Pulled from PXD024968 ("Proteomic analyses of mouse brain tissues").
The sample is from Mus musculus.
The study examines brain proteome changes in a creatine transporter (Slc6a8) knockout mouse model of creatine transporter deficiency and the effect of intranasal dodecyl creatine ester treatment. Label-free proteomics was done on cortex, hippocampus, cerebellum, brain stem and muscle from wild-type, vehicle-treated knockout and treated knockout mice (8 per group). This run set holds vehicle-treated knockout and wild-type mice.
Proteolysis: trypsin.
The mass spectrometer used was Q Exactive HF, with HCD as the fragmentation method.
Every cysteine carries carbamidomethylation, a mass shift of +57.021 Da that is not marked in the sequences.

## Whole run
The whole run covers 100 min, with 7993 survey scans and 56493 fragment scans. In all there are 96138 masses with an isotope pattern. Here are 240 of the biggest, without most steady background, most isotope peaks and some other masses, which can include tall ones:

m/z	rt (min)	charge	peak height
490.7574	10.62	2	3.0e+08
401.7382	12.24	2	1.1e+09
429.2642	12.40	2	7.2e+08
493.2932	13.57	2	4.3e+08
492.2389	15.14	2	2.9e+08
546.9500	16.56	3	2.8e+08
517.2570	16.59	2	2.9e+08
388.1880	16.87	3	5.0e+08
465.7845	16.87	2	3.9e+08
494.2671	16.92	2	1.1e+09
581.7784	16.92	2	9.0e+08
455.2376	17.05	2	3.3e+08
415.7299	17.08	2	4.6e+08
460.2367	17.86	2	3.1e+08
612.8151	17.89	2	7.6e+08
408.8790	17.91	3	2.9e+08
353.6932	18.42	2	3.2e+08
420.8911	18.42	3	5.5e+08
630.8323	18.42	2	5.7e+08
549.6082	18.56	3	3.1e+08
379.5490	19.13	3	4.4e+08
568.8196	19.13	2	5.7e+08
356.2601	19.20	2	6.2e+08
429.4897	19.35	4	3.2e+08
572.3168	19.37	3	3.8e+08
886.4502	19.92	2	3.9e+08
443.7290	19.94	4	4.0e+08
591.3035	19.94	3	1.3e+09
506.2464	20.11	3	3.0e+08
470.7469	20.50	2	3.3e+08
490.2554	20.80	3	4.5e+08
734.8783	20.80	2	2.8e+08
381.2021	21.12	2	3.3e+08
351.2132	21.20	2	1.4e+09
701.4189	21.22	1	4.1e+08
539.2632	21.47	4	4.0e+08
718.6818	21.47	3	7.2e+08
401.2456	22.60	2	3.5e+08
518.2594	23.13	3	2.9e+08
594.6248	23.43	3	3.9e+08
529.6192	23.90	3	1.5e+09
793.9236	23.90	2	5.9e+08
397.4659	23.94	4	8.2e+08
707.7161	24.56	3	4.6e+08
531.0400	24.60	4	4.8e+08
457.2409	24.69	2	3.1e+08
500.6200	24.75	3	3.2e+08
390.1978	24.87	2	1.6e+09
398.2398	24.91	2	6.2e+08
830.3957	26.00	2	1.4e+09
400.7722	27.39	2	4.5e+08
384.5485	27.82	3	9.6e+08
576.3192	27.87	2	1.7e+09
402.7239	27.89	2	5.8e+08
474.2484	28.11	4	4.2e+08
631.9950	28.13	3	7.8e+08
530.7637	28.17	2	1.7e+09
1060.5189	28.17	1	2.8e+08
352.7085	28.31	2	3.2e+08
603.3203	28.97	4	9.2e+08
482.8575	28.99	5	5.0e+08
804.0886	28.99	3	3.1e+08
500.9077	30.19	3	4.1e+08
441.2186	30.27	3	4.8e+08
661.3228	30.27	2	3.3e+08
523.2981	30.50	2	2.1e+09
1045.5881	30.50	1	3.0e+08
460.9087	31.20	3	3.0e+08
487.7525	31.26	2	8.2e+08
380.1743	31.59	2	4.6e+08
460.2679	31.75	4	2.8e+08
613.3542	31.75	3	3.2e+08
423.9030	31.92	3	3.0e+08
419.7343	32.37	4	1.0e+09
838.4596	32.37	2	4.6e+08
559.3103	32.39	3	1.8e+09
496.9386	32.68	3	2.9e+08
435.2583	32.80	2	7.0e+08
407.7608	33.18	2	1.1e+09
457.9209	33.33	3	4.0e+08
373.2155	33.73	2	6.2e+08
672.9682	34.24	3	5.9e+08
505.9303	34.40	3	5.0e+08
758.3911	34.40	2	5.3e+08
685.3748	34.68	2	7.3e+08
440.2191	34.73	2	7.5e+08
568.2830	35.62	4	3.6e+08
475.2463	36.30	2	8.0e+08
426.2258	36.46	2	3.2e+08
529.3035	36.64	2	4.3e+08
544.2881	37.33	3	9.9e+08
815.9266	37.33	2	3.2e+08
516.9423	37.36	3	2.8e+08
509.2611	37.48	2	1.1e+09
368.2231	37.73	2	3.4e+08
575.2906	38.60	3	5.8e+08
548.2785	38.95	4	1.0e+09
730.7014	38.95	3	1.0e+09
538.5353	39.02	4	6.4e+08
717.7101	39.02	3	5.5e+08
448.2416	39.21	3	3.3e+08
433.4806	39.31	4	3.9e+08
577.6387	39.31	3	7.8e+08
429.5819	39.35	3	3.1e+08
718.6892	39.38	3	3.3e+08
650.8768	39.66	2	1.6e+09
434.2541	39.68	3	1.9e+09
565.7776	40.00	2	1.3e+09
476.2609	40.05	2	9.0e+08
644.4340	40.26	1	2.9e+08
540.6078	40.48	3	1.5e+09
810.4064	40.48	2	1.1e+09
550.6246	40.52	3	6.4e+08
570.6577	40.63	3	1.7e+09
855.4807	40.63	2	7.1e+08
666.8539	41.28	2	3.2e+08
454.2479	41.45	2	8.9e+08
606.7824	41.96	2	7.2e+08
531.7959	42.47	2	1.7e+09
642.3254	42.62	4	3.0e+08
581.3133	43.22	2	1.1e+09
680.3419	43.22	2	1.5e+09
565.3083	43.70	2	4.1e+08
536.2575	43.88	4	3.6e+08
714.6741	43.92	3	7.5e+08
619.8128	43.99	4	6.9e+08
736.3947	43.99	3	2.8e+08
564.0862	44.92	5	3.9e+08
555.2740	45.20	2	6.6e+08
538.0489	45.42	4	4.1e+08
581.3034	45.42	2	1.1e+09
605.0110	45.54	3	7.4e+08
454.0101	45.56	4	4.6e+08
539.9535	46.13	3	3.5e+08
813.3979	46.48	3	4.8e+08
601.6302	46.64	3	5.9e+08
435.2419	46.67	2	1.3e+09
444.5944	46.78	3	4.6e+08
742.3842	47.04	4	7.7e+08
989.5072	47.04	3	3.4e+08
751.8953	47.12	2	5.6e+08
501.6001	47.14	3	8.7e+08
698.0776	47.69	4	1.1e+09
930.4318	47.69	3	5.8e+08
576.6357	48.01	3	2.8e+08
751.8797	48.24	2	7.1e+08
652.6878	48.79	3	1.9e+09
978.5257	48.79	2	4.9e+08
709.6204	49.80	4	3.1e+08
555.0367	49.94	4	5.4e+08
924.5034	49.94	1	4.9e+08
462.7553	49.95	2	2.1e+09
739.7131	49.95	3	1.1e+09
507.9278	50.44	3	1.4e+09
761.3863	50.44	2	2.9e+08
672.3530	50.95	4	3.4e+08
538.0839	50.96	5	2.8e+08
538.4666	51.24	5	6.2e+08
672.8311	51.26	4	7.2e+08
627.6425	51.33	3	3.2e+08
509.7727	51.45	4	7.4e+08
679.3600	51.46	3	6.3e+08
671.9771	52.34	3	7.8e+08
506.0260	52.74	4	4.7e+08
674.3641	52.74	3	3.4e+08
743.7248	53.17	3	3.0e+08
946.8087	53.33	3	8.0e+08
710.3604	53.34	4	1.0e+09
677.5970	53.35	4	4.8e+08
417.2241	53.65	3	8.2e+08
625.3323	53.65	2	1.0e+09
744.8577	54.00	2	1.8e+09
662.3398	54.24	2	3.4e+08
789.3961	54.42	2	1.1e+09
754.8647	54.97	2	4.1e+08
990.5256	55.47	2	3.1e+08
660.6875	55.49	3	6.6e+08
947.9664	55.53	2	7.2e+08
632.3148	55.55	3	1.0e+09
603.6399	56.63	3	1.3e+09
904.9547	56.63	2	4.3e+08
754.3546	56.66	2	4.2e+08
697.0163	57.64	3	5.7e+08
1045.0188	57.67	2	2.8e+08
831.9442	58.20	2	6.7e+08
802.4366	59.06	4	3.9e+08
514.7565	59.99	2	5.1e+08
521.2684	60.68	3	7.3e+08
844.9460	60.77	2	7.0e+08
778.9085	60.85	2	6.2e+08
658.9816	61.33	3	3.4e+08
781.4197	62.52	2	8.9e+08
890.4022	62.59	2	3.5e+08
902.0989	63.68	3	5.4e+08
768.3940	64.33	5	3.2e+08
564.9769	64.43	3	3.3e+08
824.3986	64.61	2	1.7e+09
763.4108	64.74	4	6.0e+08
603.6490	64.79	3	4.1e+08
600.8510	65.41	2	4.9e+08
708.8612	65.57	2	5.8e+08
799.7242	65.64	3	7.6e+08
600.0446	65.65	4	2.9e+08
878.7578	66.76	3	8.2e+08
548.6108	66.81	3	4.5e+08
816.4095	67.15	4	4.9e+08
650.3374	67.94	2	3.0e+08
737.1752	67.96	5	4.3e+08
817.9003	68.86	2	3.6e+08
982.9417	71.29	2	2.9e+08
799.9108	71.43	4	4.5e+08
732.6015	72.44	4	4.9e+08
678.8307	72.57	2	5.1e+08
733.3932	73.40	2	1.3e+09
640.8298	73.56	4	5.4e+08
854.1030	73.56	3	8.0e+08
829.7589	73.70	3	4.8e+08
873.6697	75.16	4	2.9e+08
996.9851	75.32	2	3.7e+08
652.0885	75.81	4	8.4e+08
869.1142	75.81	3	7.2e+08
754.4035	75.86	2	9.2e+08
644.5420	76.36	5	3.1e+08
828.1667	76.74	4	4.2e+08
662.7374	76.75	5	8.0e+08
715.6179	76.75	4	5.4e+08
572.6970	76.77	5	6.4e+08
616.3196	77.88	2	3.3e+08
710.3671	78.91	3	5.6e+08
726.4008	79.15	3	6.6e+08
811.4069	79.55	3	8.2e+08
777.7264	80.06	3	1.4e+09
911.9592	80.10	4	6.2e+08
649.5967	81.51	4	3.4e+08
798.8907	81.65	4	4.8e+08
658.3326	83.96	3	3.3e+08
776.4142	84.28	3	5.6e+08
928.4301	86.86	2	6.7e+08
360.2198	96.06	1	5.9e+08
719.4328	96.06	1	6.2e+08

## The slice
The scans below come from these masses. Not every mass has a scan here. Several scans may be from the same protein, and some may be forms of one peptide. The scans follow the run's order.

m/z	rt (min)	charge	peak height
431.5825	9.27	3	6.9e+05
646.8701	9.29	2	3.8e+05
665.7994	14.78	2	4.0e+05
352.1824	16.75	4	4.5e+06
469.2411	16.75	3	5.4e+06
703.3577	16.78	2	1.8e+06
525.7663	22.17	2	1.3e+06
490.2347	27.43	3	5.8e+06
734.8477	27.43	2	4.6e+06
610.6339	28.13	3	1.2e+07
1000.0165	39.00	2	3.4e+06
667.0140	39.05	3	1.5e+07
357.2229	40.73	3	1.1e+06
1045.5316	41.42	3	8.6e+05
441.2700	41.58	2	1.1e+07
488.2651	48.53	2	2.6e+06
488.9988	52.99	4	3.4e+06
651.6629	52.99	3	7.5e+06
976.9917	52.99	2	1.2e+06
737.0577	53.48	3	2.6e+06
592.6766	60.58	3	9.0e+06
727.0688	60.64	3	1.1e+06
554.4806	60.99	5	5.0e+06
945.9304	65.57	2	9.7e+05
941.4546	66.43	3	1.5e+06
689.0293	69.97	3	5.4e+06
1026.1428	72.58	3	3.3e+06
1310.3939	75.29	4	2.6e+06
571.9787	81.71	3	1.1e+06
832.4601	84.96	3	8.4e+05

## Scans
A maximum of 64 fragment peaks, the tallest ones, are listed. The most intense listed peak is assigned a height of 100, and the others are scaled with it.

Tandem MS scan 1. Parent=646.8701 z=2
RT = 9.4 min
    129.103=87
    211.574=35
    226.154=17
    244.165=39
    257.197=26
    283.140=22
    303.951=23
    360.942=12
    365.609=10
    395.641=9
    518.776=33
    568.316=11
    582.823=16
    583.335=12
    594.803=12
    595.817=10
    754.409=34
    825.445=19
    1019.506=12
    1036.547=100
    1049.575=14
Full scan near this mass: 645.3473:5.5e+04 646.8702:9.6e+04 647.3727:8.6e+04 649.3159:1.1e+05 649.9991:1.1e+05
Assignment: KKPNAPSGPATPK
Match probability: 90%
Protein: Caveolae-associated protein 1 (Cavin1, Q3U4N4)
Identified fragments:
244.165: y2
754.409: y8
825.445: y9
1036.547: y11
518.776: y11²⁺
582.823: y12²⁺
257.197: b2
1049.575: b11
129.103: y1-H2O
226.154: y2-H2O
283.140: int PNA

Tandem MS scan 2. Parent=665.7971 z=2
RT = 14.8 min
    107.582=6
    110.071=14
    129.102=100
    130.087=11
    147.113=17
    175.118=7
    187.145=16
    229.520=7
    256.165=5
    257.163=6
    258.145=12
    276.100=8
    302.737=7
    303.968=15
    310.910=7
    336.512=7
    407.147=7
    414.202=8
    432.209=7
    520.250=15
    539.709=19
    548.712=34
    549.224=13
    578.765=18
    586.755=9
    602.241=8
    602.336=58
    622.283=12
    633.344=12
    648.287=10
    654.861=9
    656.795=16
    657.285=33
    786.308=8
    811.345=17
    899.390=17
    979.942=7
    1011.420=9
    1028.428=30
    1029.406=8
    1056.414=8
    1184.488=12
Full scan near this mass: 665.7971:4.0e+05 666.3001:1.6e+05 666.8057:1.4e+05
Assignment: SSKELEDMNQK with a sodium ion in place of a proton (+21.982 Da) (unlocalised)
Match probability: 90%
Protein: Troponin I, fast skeletal muscle (Tnni2, P13412)
Identified fragments:
147.113: y1
520.250: y4
786.308: y6
899.390: y7
1028.428: y8
578.765: y9²⁺
622.283: y10²⁺
432.209: b4
811.345: b7
1184.488: b10
129.102: y1-H2O
130.087: y1-NH3
258.145: y2-NH3
414.202: b4-H2O
656.795: precursor-H2O²⁺
657.285: precursor-NH3²⁺

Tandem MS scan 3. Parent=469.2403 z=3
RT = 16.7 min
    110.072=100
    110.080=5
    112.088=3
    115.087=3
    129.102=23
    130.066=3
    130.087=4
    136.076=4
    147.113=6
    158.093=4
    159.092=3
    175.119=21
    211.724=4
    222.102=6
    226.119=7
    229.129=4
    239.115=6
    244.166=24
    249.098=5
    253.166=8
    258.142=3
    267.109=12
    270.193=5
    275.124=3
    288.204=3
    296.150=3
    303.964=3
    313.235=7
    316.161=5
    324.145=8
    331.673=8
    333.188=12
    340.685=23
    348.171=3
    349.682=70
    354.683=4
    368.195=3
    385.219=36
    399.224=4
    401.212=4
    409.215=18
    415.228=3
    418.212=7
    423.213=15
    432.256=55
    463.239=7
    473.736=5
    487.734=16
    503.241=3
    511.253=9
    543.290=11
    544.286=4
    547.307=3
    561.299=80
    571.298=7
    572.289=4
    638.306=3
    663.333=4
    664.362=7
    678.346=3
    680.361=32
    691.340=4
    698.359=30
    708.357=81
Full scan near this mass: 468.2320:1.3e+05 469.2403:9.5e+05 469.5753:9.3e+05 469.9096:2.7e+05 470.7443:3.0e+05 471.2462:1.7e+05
Assignment: LRDWHHEVSAR
Match probability: 99%
Protein: PDZ and LIM domain 5 (Pdlim5, Q9CRA2)
Identified fragments:
175.119: y1
333.188: y3
432.256: y4
561.299: y5
698.359: y6
349.682: y6²⁺
418.212: y7²⁺
511.253: y8²⁺
270.193: b2
385.219: b3
571.298: b4
708.357: b5
354.683: b5²⁺
423.213: b6²⁺
487.734: b7²⁺
158.093: y1-NH3
229.129: y2-NH3
316.161: y3-NH3
415.228: y4-NH3
543.290: y5-H2O
638.306: y10-NH3²⁺
253.166: b2-NH3
368.195: b3-NH3
680.361: a5
463.239: precursor-H2O³⁺
239.115: int HE-CO
249.098: int HE-H2O
258.142: int VSA
267.109: int HE
275.124: int HH
296.150: int WH-CO
324.145: int WH
110.072: imm(H)
112.088: imm(R-NH3)
159.092: imm(W)

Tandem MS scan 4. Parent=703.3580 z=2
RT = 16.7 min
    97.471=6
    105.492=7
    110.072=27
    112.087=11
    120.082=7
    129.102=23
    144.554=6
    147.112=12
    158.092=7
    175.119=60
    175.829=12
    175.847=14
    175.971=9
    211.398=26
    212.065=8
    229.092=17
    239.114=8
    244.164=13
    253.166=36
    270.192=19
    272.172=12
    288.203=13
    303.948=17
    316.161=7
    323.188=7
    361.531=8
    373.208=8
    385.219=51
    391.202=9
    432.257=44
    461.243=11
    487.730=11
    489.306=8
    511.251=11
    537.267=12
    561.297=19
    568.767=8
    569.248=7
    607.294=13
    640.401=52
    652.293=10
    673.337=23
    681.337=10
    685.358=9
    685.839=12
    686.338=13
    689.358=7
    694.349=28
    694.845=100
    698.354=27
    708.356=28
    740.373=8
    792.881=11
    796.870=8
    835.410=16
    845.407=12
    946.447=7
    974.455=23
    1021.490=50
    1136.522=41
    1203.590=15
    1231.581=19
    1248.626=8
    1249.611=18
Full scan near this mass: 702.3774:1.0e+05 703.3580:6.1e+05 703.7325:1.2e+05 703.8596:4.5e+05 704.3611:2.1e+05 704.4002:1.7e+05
The same neutral mass as scan 3, at another charge and at about the same time. The peaks in common include that scan's b3, b5, b7²⁺, y1, y4, y5, y6 and y8²⁺.
Assignment: LRDWHHEVSAR
Match probability: 99%
Protein: PDZ and LIM domain 5 (Pdlim5, Q9CRA2)
Identified fragments:
175.119: y1
432.257: y4
561.297: y5
698.354: y6
835.410: y7
1021.490: y8
511.251: y8²⁺
1136.522: y9
568.767: y9²⁺
270.192: b2
385.219: b3
708.356: b5
845.407: b6
974.455: b7
487.730: b7²⁺
537.267: b8²⁺
1231.581: b10
158.092: y1-NH3
316.161: y3-NH3
681.337: y6-NH3
253.166: b2-NH3
607.294: b10-H2O²⁺
694.349: precursor-H2O²⁺
694.845: precursor-NH3²⁺
110.072: imm(H)
112.087: imm(R-NH3)

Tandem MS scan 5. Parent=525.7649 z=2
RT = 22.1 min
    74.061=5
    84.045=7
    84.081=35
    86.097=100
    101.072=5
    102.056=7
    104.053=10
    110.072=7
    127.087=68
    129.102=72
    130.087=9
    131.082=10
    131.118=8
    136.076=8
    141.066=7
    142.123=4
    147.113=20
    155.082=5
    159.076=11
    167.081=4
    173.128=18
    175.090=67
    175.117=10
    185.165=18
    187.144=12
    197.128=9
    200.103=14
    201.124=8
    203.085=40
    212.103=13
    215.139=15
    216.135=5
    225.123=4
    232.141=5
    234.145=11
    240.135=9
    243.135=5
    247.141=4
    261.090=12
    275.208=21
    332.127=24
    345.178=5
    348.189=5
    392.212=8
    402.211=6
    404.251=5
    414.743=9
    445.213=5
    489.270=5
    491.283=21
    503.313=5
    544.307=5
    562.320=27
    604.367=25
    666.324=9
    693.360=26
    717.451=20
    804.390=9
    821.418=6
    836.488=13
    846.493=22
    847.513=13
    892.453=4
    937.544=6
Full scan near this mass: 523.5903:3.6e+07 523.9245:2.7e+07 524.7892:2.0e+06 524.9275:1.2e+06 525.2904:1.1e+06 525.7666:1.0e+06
Assignment: GTAQMGLGTSK
Match probability: 99%
Protein: Perilipin-4 (Plin4, O88492)
Identified fragments:
147.113: y1
234.145: y2
392.212: y4
562.320: y6
693.360: y7
821.418: y8
892.453: y9
159.076: b2
129.102: y1-H2O
130.087: y1-NH3
216.135: y2-H2O
544.307: y6-H2O
804.390: y8-NH3
402.211: y8-H2O²⁺
141.066: b2-H2O
212.103: b3-H2O
131.082: a2
74.061: imm(T)
84.045: imm(Q-NH3)
84.081: imm(K-NH3)
86.097: imm(L/I)
101.072: imm(Q)
104.053: imm(M)

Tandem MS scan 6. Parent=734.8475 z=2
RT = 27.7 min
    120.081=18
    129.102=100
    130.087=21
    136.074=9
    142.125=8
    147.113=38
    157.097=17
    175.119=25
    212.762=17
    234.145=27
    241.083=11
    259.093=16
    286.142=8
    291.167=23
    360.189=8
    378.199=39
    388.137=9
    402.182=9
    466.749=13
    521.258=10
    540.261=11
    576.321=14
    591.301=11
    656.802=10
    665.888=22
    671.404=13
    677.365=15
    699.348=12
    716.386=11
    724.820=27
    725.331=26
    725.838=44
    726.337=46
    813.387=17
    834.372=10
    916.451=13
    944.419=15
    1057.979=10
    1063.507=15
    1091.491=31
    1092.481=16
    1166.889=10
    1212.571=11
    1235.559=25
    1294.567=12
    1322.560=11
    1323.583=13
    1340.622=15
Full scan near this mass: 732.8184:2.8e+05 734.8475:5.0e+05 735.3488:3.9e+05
Assignment: GVEAARDNMFSGSK
Match probability: 99%
Protein: Glucose-6-phosphate isomerase (Gpi, P06745)
Identified fragments:
147.113: y1
234.145: y2
291.167: y3
378.199: y4
656.802: y12²⁺
157.097: b2
286.142: b3
699.348: b7
813.387: b8
944.419: b9
1091.491: b10
1235.559: b12
130.087: y1-NH3
360.189: y4-H2O
1294.567: y12-H2O
129.102: a2
1063.507: a10
725.838: precursor-H2O²⁺
726.337: precursor-NH3²⁺
120.081: imm(F)

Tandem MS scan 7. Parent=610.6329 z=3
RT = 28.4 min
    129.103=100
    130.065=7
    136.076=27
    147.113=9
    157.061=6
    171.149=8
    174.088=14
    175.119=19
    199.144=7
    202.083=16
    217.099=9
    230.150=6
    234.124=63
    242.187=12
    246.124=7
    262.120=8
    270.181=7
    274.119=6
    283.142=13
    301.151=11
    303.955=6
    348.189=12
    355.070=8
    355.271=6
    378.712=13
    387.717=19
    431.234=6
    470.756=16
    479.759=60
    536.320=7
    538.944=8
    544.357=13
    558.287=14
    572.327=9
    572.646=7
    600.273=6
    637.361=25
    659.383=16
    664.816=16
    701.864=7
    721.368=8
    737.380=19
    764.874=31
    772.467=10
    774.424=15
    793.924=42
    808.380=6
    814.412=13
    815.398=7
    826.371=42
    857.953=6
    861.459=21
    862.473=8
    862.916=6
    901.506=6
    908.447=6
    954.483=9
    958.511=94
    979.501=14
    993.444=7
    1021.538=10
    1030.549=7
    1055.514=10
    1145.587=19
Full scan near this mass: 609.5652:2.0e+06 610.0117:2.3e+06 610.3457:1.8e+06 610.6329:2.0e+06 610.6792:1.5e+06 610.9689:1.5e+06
Assignment: unassigned
Several fragments fit a peptide of similar m/z: NSVSLSWTKPEHDGGSK/3 at m/z 610.30, with y1 147.113, b2 202.083, b3 301.151, y4 348.189, y6 600.273, y8 826.371, y10 1055.514

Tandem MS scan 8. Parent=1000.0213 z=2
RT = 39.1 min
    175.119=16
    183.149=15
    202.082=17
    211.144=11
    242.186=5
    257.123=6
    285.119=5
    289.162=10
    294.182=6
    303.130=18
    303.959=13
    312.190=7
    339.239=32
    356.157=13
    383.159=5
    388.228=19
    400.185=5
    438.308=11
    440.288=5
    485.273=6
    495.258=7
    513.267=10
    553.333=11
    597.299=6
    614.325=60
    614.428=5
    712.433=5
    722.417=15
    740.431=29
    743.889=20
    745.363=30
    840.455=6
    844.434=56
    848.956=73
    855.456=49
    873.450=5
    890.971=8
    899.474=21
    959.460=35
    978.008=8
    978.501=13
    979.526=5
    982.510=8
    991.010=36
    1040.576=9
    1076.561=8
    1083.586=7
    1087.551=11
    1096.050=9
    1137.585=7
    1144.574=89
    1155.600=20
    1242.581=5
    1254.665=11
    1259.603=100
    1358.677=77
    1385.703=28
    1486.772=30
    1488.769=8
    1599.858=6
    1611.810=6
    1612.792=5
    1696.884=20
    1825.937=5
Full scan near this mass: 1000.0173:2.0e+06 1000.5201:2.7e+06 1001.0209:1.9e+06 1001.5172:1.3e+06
Assignment: SNTPIKVDGKDVMPEVNR
Match probability: 99%
Protein: Glucose-6-phosphate isomerase (Gpi, P06745)
Identified fragments:
175.119: y1
289.162: y2
388.228: y3
614.325: y5
745.363: y6
844.434: y7
959.460: y8
1087.551: y9
1144.574: y10
1259.603: y11
1358.677: y12
1486.772: y13
743.889: y13²⁺
1599.858: y14
1696.884: y15
848.956: y15²⁺
899.474: y16²⁺
202.082: b2
303.130: b3
400.185: b4
513.267: b5
740.431: b7
855.456: b8
1040.576: b10
1155.600: b11
1254.665: b12
1385.703: b13
1611.810: b15
597.299: y5-NH3
1242.581: y11-NH3
840.455: y15-NH3²⁺
890.971: y16-NH3²⁺
285.119: b3-H2O
383.159: b4-NH3
495.258: b5-H2O
722.417: b7-H2O
1137.585: b11-H2O
485.273: a5
712.433: a7
991.010: precursor-H2O²⁺
183.149: int PI-CO
211.144: int PI
242.186: int IK
294.182: int TPI-H2O
312.190: int TPI
339.239: int PIK
438.308: int PIKV
440.288: int TPIK
553.333: int PIKVD

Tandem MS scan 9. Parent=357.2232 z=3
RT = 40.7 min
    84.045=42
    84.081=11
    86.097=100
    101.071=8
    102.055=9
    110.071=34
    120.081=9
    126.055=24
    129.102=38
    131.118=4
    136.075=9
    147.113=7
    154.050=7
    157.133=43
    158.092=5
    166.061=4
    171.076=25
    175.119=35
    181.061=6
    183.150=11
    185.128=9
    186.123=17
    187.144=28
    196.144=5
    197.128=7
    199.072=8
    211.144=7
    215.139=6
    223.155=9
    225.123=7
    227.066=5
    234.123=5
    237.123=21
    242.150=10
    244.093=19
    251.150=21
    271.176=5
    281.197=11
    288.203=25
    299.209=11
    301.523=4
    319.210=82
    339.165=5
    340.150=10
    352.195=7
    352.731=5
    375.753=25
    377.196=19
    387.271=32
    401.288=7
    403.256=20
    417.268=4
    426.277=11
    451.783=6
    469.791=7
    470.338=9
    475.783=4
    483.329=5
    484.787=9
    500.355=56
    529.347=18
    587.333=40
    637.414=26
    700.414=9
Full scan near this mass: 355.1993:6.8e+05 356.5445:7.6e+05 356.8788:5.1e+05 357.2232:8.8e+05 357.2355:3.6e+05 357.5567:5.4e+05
Assignment: AIGKLPIAMR
Match probability: 99%
Protein: ATP-binding cassette sub-family C member 9 (Abcc9, P70170)
Identified fragments:
175.119: y1
377.196: y3
587.333: y5
700.414: y6
185.128: b2
242.150: b3
483.329: b5
158.092: y1-NH3
157.133: a2
299.209: int IGK
84.081: imm(K-NH3)
86.097: imm(L/I)

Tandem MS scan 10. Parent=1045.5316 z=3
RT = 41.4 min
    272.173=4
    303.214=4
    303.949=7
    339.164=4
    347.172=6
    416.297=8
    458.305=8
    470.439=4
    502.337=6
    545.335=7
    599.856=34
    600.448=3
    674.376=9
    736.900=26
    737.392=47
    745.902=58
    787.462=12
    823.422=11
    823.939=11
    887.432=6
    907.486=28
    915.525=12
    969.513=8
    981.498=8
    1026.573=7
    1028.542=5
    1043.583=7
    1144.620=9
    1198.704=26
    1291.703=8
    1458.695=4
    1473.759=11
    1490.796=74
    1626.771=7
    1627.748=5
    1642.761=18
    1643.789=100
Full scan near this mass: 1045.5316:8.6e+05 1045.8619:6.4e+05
Assignment: no peptide assigned

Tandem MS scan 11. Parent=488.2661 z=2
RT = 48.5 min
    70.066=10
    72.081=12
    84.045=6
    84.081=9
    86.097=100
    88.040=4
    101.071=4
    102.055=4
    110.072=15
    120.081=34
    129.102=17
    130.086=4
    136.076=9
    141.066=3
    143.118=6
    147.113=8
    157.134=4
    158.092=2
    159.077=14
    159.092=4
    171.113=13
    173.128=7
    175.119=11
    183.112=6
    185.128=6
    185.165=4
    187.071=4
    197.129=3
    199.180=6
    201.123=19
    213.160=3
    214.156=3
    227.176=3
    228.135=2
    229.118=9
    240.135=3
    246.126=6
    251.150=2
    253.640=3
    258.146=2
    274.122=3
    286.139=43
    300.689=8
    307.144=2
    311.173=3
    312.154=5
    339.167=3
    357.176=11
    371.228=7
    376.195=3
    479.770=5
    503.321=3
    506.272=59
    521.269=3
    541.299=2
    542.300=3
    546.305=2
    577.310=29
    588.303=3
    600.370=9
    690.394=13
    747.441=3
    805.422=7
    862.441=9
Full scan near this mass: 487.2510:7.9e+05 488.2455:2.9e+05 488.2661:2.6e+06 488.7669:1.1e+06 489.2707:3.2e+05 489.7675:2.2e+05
Assignment: LGDLAPSFR
Match probability: 99%
Protein: Perilipin-4 (Plin4, O88492)
Identified fragments:
175.119: y1
506.272: y4
253.640: y4²⁺
577.310: y5
690.394: y6
805.422: y7
862.441: y8
171.113: b2
286.139: b3
158.092: y1-NH3
143.118: a2
258.146: a3
157.134: int LA-CO
185.128: int LA
201.123: int DL-CO
229.118: int DL
357.176: int GDLA
70.066: imm(P)
86.097: imm(L/I)
88.040: imm(D)
120.081: imm(F)

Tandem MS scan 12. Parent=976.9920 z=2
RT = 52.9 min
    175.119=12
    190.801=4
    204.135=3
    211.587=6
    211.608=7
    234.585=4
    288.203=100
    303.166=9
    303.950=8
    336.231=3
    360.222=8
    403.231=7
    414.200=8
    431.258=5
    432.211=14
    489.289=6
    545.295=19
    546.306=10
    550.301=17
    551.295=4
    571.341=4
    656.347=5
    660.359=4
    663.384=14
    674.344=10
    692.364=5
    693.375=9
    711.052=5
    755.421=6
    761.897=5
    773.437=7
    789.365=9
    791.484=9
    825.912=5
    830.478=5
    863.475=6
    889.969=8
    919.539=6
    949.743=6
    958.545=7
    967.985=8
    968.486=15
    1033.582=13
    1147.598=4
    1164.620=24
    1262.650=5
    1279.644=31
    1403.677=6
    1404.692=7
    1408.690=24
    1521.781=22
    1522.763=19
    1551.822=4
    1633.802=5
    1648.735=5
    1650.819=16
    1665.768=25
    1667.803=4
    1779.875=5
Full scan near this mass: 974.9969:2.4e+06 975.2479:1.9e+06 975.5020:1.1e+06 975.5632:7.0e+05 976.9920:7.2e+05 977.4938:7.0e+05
Against scan 2, this peptide measures about 622.39 Da heavier. Shared peaks include scan 2's b4. Shifted by that mass, divided by the ion's charge: that scan's y6 to 1408.690 (y11 here), y7 to 1521.781 (y12 here), y8 to 1650.819 (y13 here), y9²⁺ to 889.969 (y14²⁺ here).
Assignment: SSKELEDMNQKLFDLR
Match probability: 99%
Protein: Troponin I, fast skeletal muscle (Tnni2, P13412)
Identified fragments:
175.119: y1
288.203: y2
403.231: y3
550.301: y4
663.384: y5
791.484: y6
919.539: y7
1033.582: y8
1164.620: y9
1279.644: y10
1408.690: y11
1521.781: y12
1650.819: y13
825.912: y13²⁺
889.969: y14²⁺
303.166: b3
432.211: b4
545.295: b5
674.344: b6
789.365: b7
1403.677: b12
1665.768: b14
1147.598: y9-NH3
1633.802: y13-NH3
414.200: b4-H2O
1648.735: b14-NH3
967.985: precursor-H2O²⁺
968.486: precursor-NH3²⁺
1404.692: b12 iso1

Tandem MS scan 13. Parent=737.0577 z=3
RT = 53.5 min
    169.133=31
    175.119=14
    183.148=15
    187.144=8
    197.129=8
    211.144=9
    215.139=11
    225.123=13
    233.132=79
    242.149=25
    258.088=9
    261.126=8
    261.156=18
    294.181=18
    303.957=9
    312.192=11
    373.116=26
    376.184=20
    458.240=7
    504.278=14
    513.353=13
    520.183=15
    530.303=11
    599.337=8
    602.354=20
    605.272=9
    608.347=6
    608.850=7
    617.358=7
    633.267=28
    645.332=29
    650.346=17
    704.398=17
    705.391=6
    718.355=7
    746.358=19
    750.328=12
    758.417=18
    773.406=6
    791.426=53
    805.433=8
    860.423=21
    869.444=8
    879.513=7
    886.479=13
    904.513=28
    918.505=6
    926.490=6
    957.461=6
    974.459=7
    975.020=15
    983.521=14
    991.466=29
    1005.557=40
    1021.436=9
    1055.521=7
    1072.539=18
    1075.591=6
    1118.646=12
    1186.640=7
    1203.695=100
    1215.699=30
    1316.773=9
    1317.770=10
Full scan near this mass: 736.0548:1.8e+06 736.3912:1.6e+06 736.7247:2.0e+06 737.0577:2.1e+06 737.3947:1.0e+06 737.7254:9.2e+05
Assignment: M[+15.9949]IPCDFLIPVQTQHPIRK
Match probability: 90%
Protein: Glucose-6-phosphate isomerase (Gpi, P06745)
Identified fragments:
513.353: y4
879.513: y7
1203.695: y10
602.354: y10²⁺
1316.773: y11
926.490: y15²⁺
975.020: y16²⁺
261.126: b2
197.129: b2-CH4SO
294.181: b3-CH4SO
233.132: a2
373.116: int PCD
376.184: int DFL
520.183: int PCDF
633.267: int PCDFL
746.358: int PCDFLI
1317.770: y11 iso1

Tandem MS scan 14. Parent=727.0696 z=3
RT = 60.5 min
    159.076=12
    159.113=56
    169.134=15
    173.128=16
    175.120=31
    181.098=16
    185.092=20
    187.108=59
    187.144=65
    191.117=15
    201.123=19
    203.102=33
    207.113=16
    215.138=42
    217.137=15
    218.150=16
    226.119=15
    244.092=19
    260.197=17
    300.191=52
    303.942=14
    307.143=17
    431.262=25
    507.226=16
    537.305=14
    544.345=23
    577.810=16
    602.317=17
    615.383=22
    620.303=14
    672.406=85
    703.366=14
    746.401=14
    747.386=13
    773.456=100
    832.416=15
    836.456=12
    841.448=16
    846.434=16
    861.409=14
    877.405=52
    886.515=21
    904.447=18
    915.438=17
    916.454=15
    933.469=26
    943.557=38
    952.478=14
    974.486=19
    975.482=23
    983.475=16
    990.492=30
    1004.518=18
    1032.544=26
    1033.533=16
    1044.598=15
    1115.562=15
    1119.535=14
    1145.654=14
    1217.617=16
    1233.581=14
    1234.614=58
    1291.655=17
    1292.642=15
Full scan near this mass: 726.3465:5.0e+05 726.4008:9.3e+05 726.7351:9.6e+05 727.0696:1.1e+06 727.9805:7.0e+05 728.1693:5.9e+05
Assignment: SVLMGTKDTVTTGLTGAINVAK with an M+2 precursor
Match probability: 99%
Protein: Perilipin-4 (Plin4, O88492)
Identified fragments:
218.150: y2
159.113: y3²⁺
431.262: y4
544.345: y5
615.383: y6
672.406: y7
773.456: y8
943.557: y10
1044.598: y11
1145.654: y12
187.108: b2
300.191: b3
832.416: b8
933.469: b9
1032.544: b10
1291.655: b13
201.123: y2-NH3
916.454: b9-NH3
1217.617: b12-NH3
159.076: int GT
185.092: int TT-H2O
187.144: int LT-CO
203.102: int TT
215.138: int LT

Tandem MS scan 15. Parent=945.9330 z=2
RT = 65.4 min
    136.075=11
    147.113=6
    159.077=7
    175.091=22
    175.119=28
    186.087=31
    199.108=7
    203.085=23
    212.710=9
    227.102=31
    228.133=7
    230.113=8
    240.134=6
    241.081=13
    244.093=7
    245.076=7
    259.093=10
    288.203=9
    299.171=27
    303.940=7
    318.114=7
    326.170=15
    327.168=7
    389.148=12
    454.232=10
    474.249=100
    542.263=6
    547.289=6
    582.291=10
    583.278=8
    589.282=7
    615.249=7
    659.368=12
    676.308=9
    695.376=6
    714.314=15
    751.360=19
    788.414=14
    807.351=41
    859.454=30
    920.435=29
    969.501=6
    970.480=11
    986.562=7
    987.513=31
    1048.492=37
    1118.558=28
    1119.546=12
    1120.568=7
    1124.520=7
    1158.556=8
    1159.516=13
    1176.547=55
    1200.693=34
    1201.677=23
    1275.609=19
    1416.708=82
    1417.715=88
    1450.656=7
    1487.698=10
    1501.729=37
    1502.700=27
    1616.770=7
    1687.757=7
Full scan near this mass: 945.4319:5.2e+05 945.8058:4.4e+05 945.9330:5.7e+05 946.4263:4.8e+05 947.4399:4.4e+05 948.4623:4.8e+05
Assignment: none found

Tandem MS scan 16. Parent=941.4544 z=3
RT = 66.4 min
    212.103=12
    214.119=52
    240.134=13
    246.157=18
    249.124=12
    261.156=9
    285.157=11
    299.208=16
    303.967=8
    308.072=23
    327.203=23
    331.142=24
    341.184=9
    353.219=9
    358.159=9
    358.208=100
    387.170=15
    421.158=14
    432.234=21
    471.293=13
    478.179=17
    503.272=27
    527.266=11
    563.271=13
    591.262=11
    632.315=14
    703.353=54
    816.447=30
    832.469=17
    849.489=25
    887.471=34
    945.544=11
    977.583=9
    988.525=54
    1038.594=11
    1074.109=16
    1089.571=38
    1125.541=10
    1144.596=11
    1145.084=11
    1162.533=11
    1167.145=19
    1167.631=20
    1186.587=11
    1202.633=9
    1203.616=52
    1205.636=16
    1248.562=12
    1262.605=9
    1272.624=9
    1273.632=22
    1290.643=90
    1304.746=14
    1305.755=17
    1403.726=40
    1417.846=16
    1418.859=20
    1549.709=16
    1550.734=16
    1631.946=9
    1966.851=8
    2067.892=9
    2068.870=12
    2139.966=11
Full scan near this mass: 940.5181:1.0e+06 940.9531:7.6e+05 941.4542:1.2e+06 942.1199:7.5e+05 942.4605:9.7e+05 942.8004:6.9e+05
Assignment: AAALATGCTVDIESEAHDYYNVIPNK
Match probability: 90%
Protein: Xaa-Arg dipeptidase (Pm20d2, A3KG59)
Identified fragments:
261.156: y2
358.208: y3
471.293: y4
1125.541: y9
563.271: y9²⁺
1262.605: y10
1549.709: y13
1162.533: y20²⁺
1248.562: y22²⁺
214.119: b3
327.203: b4
1273.632: b13
341.184: y3-NH3
299.208: a4
358.159: int DIE

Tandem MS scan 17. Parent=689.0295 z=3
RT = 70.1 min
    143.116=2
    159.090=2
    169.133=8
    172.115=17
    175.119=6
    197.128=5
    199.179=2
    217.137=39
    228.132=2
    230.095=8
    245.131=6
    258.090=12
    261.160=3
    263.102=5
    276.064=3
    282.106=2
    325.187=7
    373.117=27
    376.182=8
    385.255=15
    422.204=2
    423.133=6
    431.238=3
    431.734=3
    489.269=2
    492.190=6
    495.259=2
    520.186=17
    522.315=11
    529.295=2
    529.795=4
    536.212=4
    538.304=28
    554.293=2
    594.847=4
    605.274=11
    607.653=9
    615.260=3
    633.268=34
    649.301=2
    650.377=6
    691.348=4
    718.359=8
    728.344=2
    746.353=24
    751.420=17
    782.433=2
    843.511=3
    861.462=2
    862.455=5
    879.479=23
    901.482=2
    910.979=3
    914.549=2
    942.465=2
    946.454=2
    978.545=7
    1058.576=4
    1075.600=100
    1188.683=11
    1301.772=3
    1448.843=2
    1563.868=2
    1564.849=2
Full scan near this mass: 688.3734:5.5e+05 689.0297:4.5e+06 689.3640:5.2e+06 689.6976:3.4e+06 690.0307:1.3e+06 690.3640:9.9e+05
Assignment: MIPCDFLIPVQTQHPIR
Match probability: 99%
Protein: Glucose-6-phosphate isomerase (Gpi, P06745)
Identified fragments:
175.119: y1
385.255: y3
522.315: y4
650.377: y5
751.420: y6
879.479: y7
978.545: y8
1075.600: y9
538.304: y9²⁺
1188.683: y10
594.847: y10²⁺
1301.772: y11
1448.843: y12
1563.868: y13
782.433: y13²⁺
862.455: y14²⁺
910.979: y15²⁺
607.653: y15³⁺
245.131: b2
861.462: y7-H2O
431.238: y7-H2O²⁺
431.734: y7-NH3²⁺
1058.576: y9-NH3
529.295: y9-H2O²⁺
529.795: y9-NH3²⁺
217.137: a2
169.133: int PV-CO
197.128: int PV
228.132: int VQ
230.095: int PC-CO
258.090: int PC
261.160: int FL
263.102: int DF
276.064: int CD
325.187: int PVQ
373.117: int PCD
423.133: int CDF
489.269: int DFLI
520.186: int PCDF
554.293: int PVQTQ
633.268: int PCDFL
691.348: int PVQTQH
746.353: int PCDFLI

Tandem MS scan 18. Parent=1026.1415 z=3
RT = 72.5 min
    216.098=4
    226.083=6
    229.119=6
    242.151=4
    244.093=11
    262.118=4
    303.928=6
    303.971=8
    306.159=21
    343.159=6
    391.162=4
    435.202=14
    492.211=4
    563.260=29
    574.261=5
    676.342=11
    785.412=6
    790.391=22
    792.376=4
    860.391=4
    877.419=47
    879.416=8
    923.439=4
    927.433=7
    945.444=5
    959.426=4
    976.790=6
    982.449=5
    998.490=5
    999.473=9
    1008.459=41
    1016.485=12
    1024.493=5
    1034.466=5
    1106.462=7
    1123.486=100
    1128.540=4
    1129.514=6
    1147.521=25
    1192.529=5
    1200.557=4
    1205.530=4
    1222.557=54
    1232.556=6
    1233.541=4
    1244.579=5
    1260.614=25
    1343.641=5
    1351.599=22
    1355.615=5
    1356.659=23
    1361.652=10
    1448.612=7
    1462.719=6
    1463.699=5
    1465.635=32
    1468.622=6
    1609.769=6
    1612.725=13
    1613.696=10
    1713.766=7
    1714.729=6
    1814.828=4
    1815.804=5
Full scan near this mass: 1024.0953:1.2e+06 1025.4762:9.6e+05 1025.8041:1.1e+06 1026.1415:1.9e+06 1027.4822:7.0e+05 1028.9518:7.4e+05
Assignment: unknown

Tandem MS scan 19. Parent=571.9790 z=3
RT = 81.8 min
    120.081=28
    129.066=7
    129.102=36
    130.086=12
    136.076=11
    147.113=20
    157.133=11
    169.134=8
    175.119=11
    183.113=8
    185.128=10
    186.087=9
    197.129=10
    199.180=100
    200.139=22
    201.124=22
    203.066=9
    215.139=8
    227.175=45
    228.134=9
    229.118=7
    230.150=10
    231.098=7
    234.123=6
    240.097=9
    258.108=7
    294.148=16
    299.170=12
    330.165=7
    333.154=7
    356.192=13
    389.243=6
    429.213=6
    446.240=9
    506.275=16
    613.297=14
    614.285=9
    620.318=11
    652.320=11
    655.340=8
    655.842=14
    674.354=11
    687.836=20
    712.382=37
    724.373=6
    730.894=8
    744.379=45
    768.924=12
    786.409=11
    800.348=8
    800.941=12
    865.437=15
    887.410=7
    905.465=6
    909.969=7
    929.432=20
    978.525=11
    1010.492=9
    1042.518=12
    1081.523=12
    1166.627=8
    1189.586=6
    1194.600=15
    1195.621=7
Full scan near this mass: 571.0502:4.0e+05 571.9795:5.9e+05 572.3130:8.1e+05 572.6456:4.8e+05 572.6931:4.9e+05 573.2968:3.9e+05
Assignment: ILLANFLAQTEALM[+15.9949]K with a sodium ion in place of a proton (+21.982 Da) (unlocalised)
Match probability: 90%
Protein: Glucose-6-phosphate isomerase (Gpi, P06745)
Identified fragments:
147.113: y1
294.148: y2
929.432: y8
1042.518: y9
1189.586: y10
652.320: y11²⁺
687.836: y12²⁺
744.379: y13²⁺
227.175: b2
129.102: y1-H2O
130.086: y1-NH3
230.150: y2-CH4SO
865.437: y8-CH4SO
978.525: y9-CH4SO
620.318: y11-CH4SO²⁺
655.842: y12-CH4SO²⁺
712.382: y13-CH4SO²⁺
199.180: a2
299.170: int LAN
333.154: int ANF
446.240: int LANF
120.081: imm(F)

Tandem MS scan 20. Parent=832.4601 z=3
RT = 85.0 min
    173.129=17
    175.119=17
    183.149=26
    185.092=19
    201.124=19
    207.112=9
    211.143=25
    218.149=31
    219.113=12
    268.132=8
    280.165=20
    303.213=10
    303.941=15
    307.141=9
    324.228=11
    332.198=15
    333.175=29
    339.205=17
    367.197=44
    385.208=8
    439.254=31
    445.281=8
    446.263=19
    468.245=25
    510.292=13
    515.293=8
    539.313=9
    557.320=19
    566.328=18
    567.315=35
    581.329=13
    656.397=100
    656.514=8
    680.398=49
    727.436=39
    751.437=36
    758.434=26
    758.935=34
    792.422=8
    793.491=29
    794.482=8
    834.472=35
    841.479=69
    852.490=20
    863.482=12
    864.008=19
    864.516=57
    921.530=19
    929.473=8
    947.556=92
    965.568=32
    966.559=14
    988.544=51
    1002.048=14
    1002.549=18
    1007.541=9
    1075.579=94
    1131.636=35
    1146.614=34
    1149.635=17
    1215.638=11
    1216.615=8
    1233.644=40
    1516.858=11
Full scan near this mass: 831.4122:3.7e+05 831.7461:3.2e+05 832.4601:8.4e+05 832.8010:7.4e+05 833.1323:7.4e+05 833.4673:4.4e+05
Assignment: IPLQEVLATPSLSASFNAPLLDAK
Match probability: 99%
Protein: Dysferlin (Dysf, Q9ESD7)
Identified fragments:
218.149: y2
333.175: y3
446.263: y4
656.397: y6
727.436: y7
841.479: y8
988.544: y9
1075.579: y10
1146.614: y11
1233.644: y12
211.143: b2
324.228: b3
581.329: b5
680.398: b6
793.491: b7
864.516: b8
965.568: b9
201.124: y2-NH3
1215.638: y12-H2O
1216.615: y12-NH3
947.556: b9-H2O
1131.636: b11-H2O
183.149: a2
185.092: int PS
339.205: int PLQ
385.208: int PSLS
439.254: int PLLD
468.245: int PLQE
510.292: int PLLDA
567.315: int PLQEV

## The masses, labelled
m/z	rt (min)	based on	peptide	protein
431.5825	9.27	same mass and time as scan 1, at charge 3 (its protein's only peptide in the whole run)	KKPNAPSGPATPK	Cavin1 (rests on one peptide)
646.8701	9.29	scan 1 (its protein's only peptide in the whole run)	KKPNAPSGPATPK	Cavin1 (rests on one peptide)
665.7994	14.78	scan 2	SSKELEDMNQK + a sodium ion in place of a proton (+21.982 Da) (site open)	Tnni2
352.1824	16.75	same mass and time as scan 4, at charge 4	LRDWHHEVSAR	Pdlim5
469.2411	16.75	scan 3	LRDWHHEVSAR	Pdlim5
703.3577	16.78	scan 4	LRDWHHEVSAR	Pdlim5
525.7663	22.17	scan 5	GTAQMGLGTSK	Plin4
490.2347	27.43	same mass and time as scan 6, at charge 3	GVEAARDNMFSGSK	Gpi
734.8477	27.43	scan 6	GVEAARDNMFSGSK	Gpi
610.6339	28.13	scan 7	unassigned	-
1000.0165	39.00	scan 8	SNTPIKVDGKDVMPEVNR	Gpi
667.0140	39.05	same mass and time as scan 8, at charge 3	SNTPIKVDGKDVMPEVNR	Gpi
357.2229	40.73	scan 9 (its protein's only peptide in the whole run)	AIGKLPIAMR	Abcc9 (rests on one peptide)
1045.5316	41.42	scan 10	unassigned	-
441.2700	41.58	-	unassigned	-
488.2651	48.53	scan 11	LGDLAPSFR	Plin4
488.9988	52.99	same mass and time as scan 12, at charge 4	SSKELEDMNQKLFDLR	Tnni2
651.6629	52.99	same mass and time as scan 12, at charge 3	SSKELEDMNQKLFDLR	Tnni2
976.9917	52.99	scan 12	SSKELEDMNQKLFDLR	Tnni2
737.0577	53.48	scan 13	M[+15.9949]IPCDFLIPVQTQHPIRK	Gpi
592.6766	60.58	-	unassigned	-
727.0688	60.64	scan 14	SVLMGTKDTVTTGLTGAINVAK with an M+2 precursor	Plin4
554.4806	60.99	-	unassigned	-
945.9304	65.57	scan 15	unassigned	-
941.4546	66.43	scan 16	AAALATGCTVDIESEAHDYYNVIPNK	Pm20d2
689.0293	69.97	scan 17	MIPCDFLIPVQTQHPIR	Gpi
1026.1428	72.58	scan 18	unassigned	-
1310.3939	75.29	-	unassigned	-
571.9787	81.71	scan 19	ILLANFLAQTEALM[+15.9949]K with a sodium ion in place of a proton (+21.982 Da) (unlocalised)	Gpi
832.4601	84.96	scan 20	IPLQEVLATPSLSASFNAPLLDAK	Dysf

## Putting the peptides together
- Scans 2 and 12: 2 peptides of Troponin I, fast skeletal muscle (Tnni2, P13412). These scans cover residues 89-104 of its 182 residues.
- Scans 5, 11 and 14: 3 peptides of Perilipin-4 (Plin4, O88492). These scans cover residues 378-388, 719-740 and 1228-1236 of its 1403 residues.
- Scans 6, 8, 13, 17 and 19: 5 peptides of Glucose-6-phosphate isomerase (Gpi, P06745). These scans cover residues 76-89, 107-124, 401-418 and 424-438 of its 558 residues.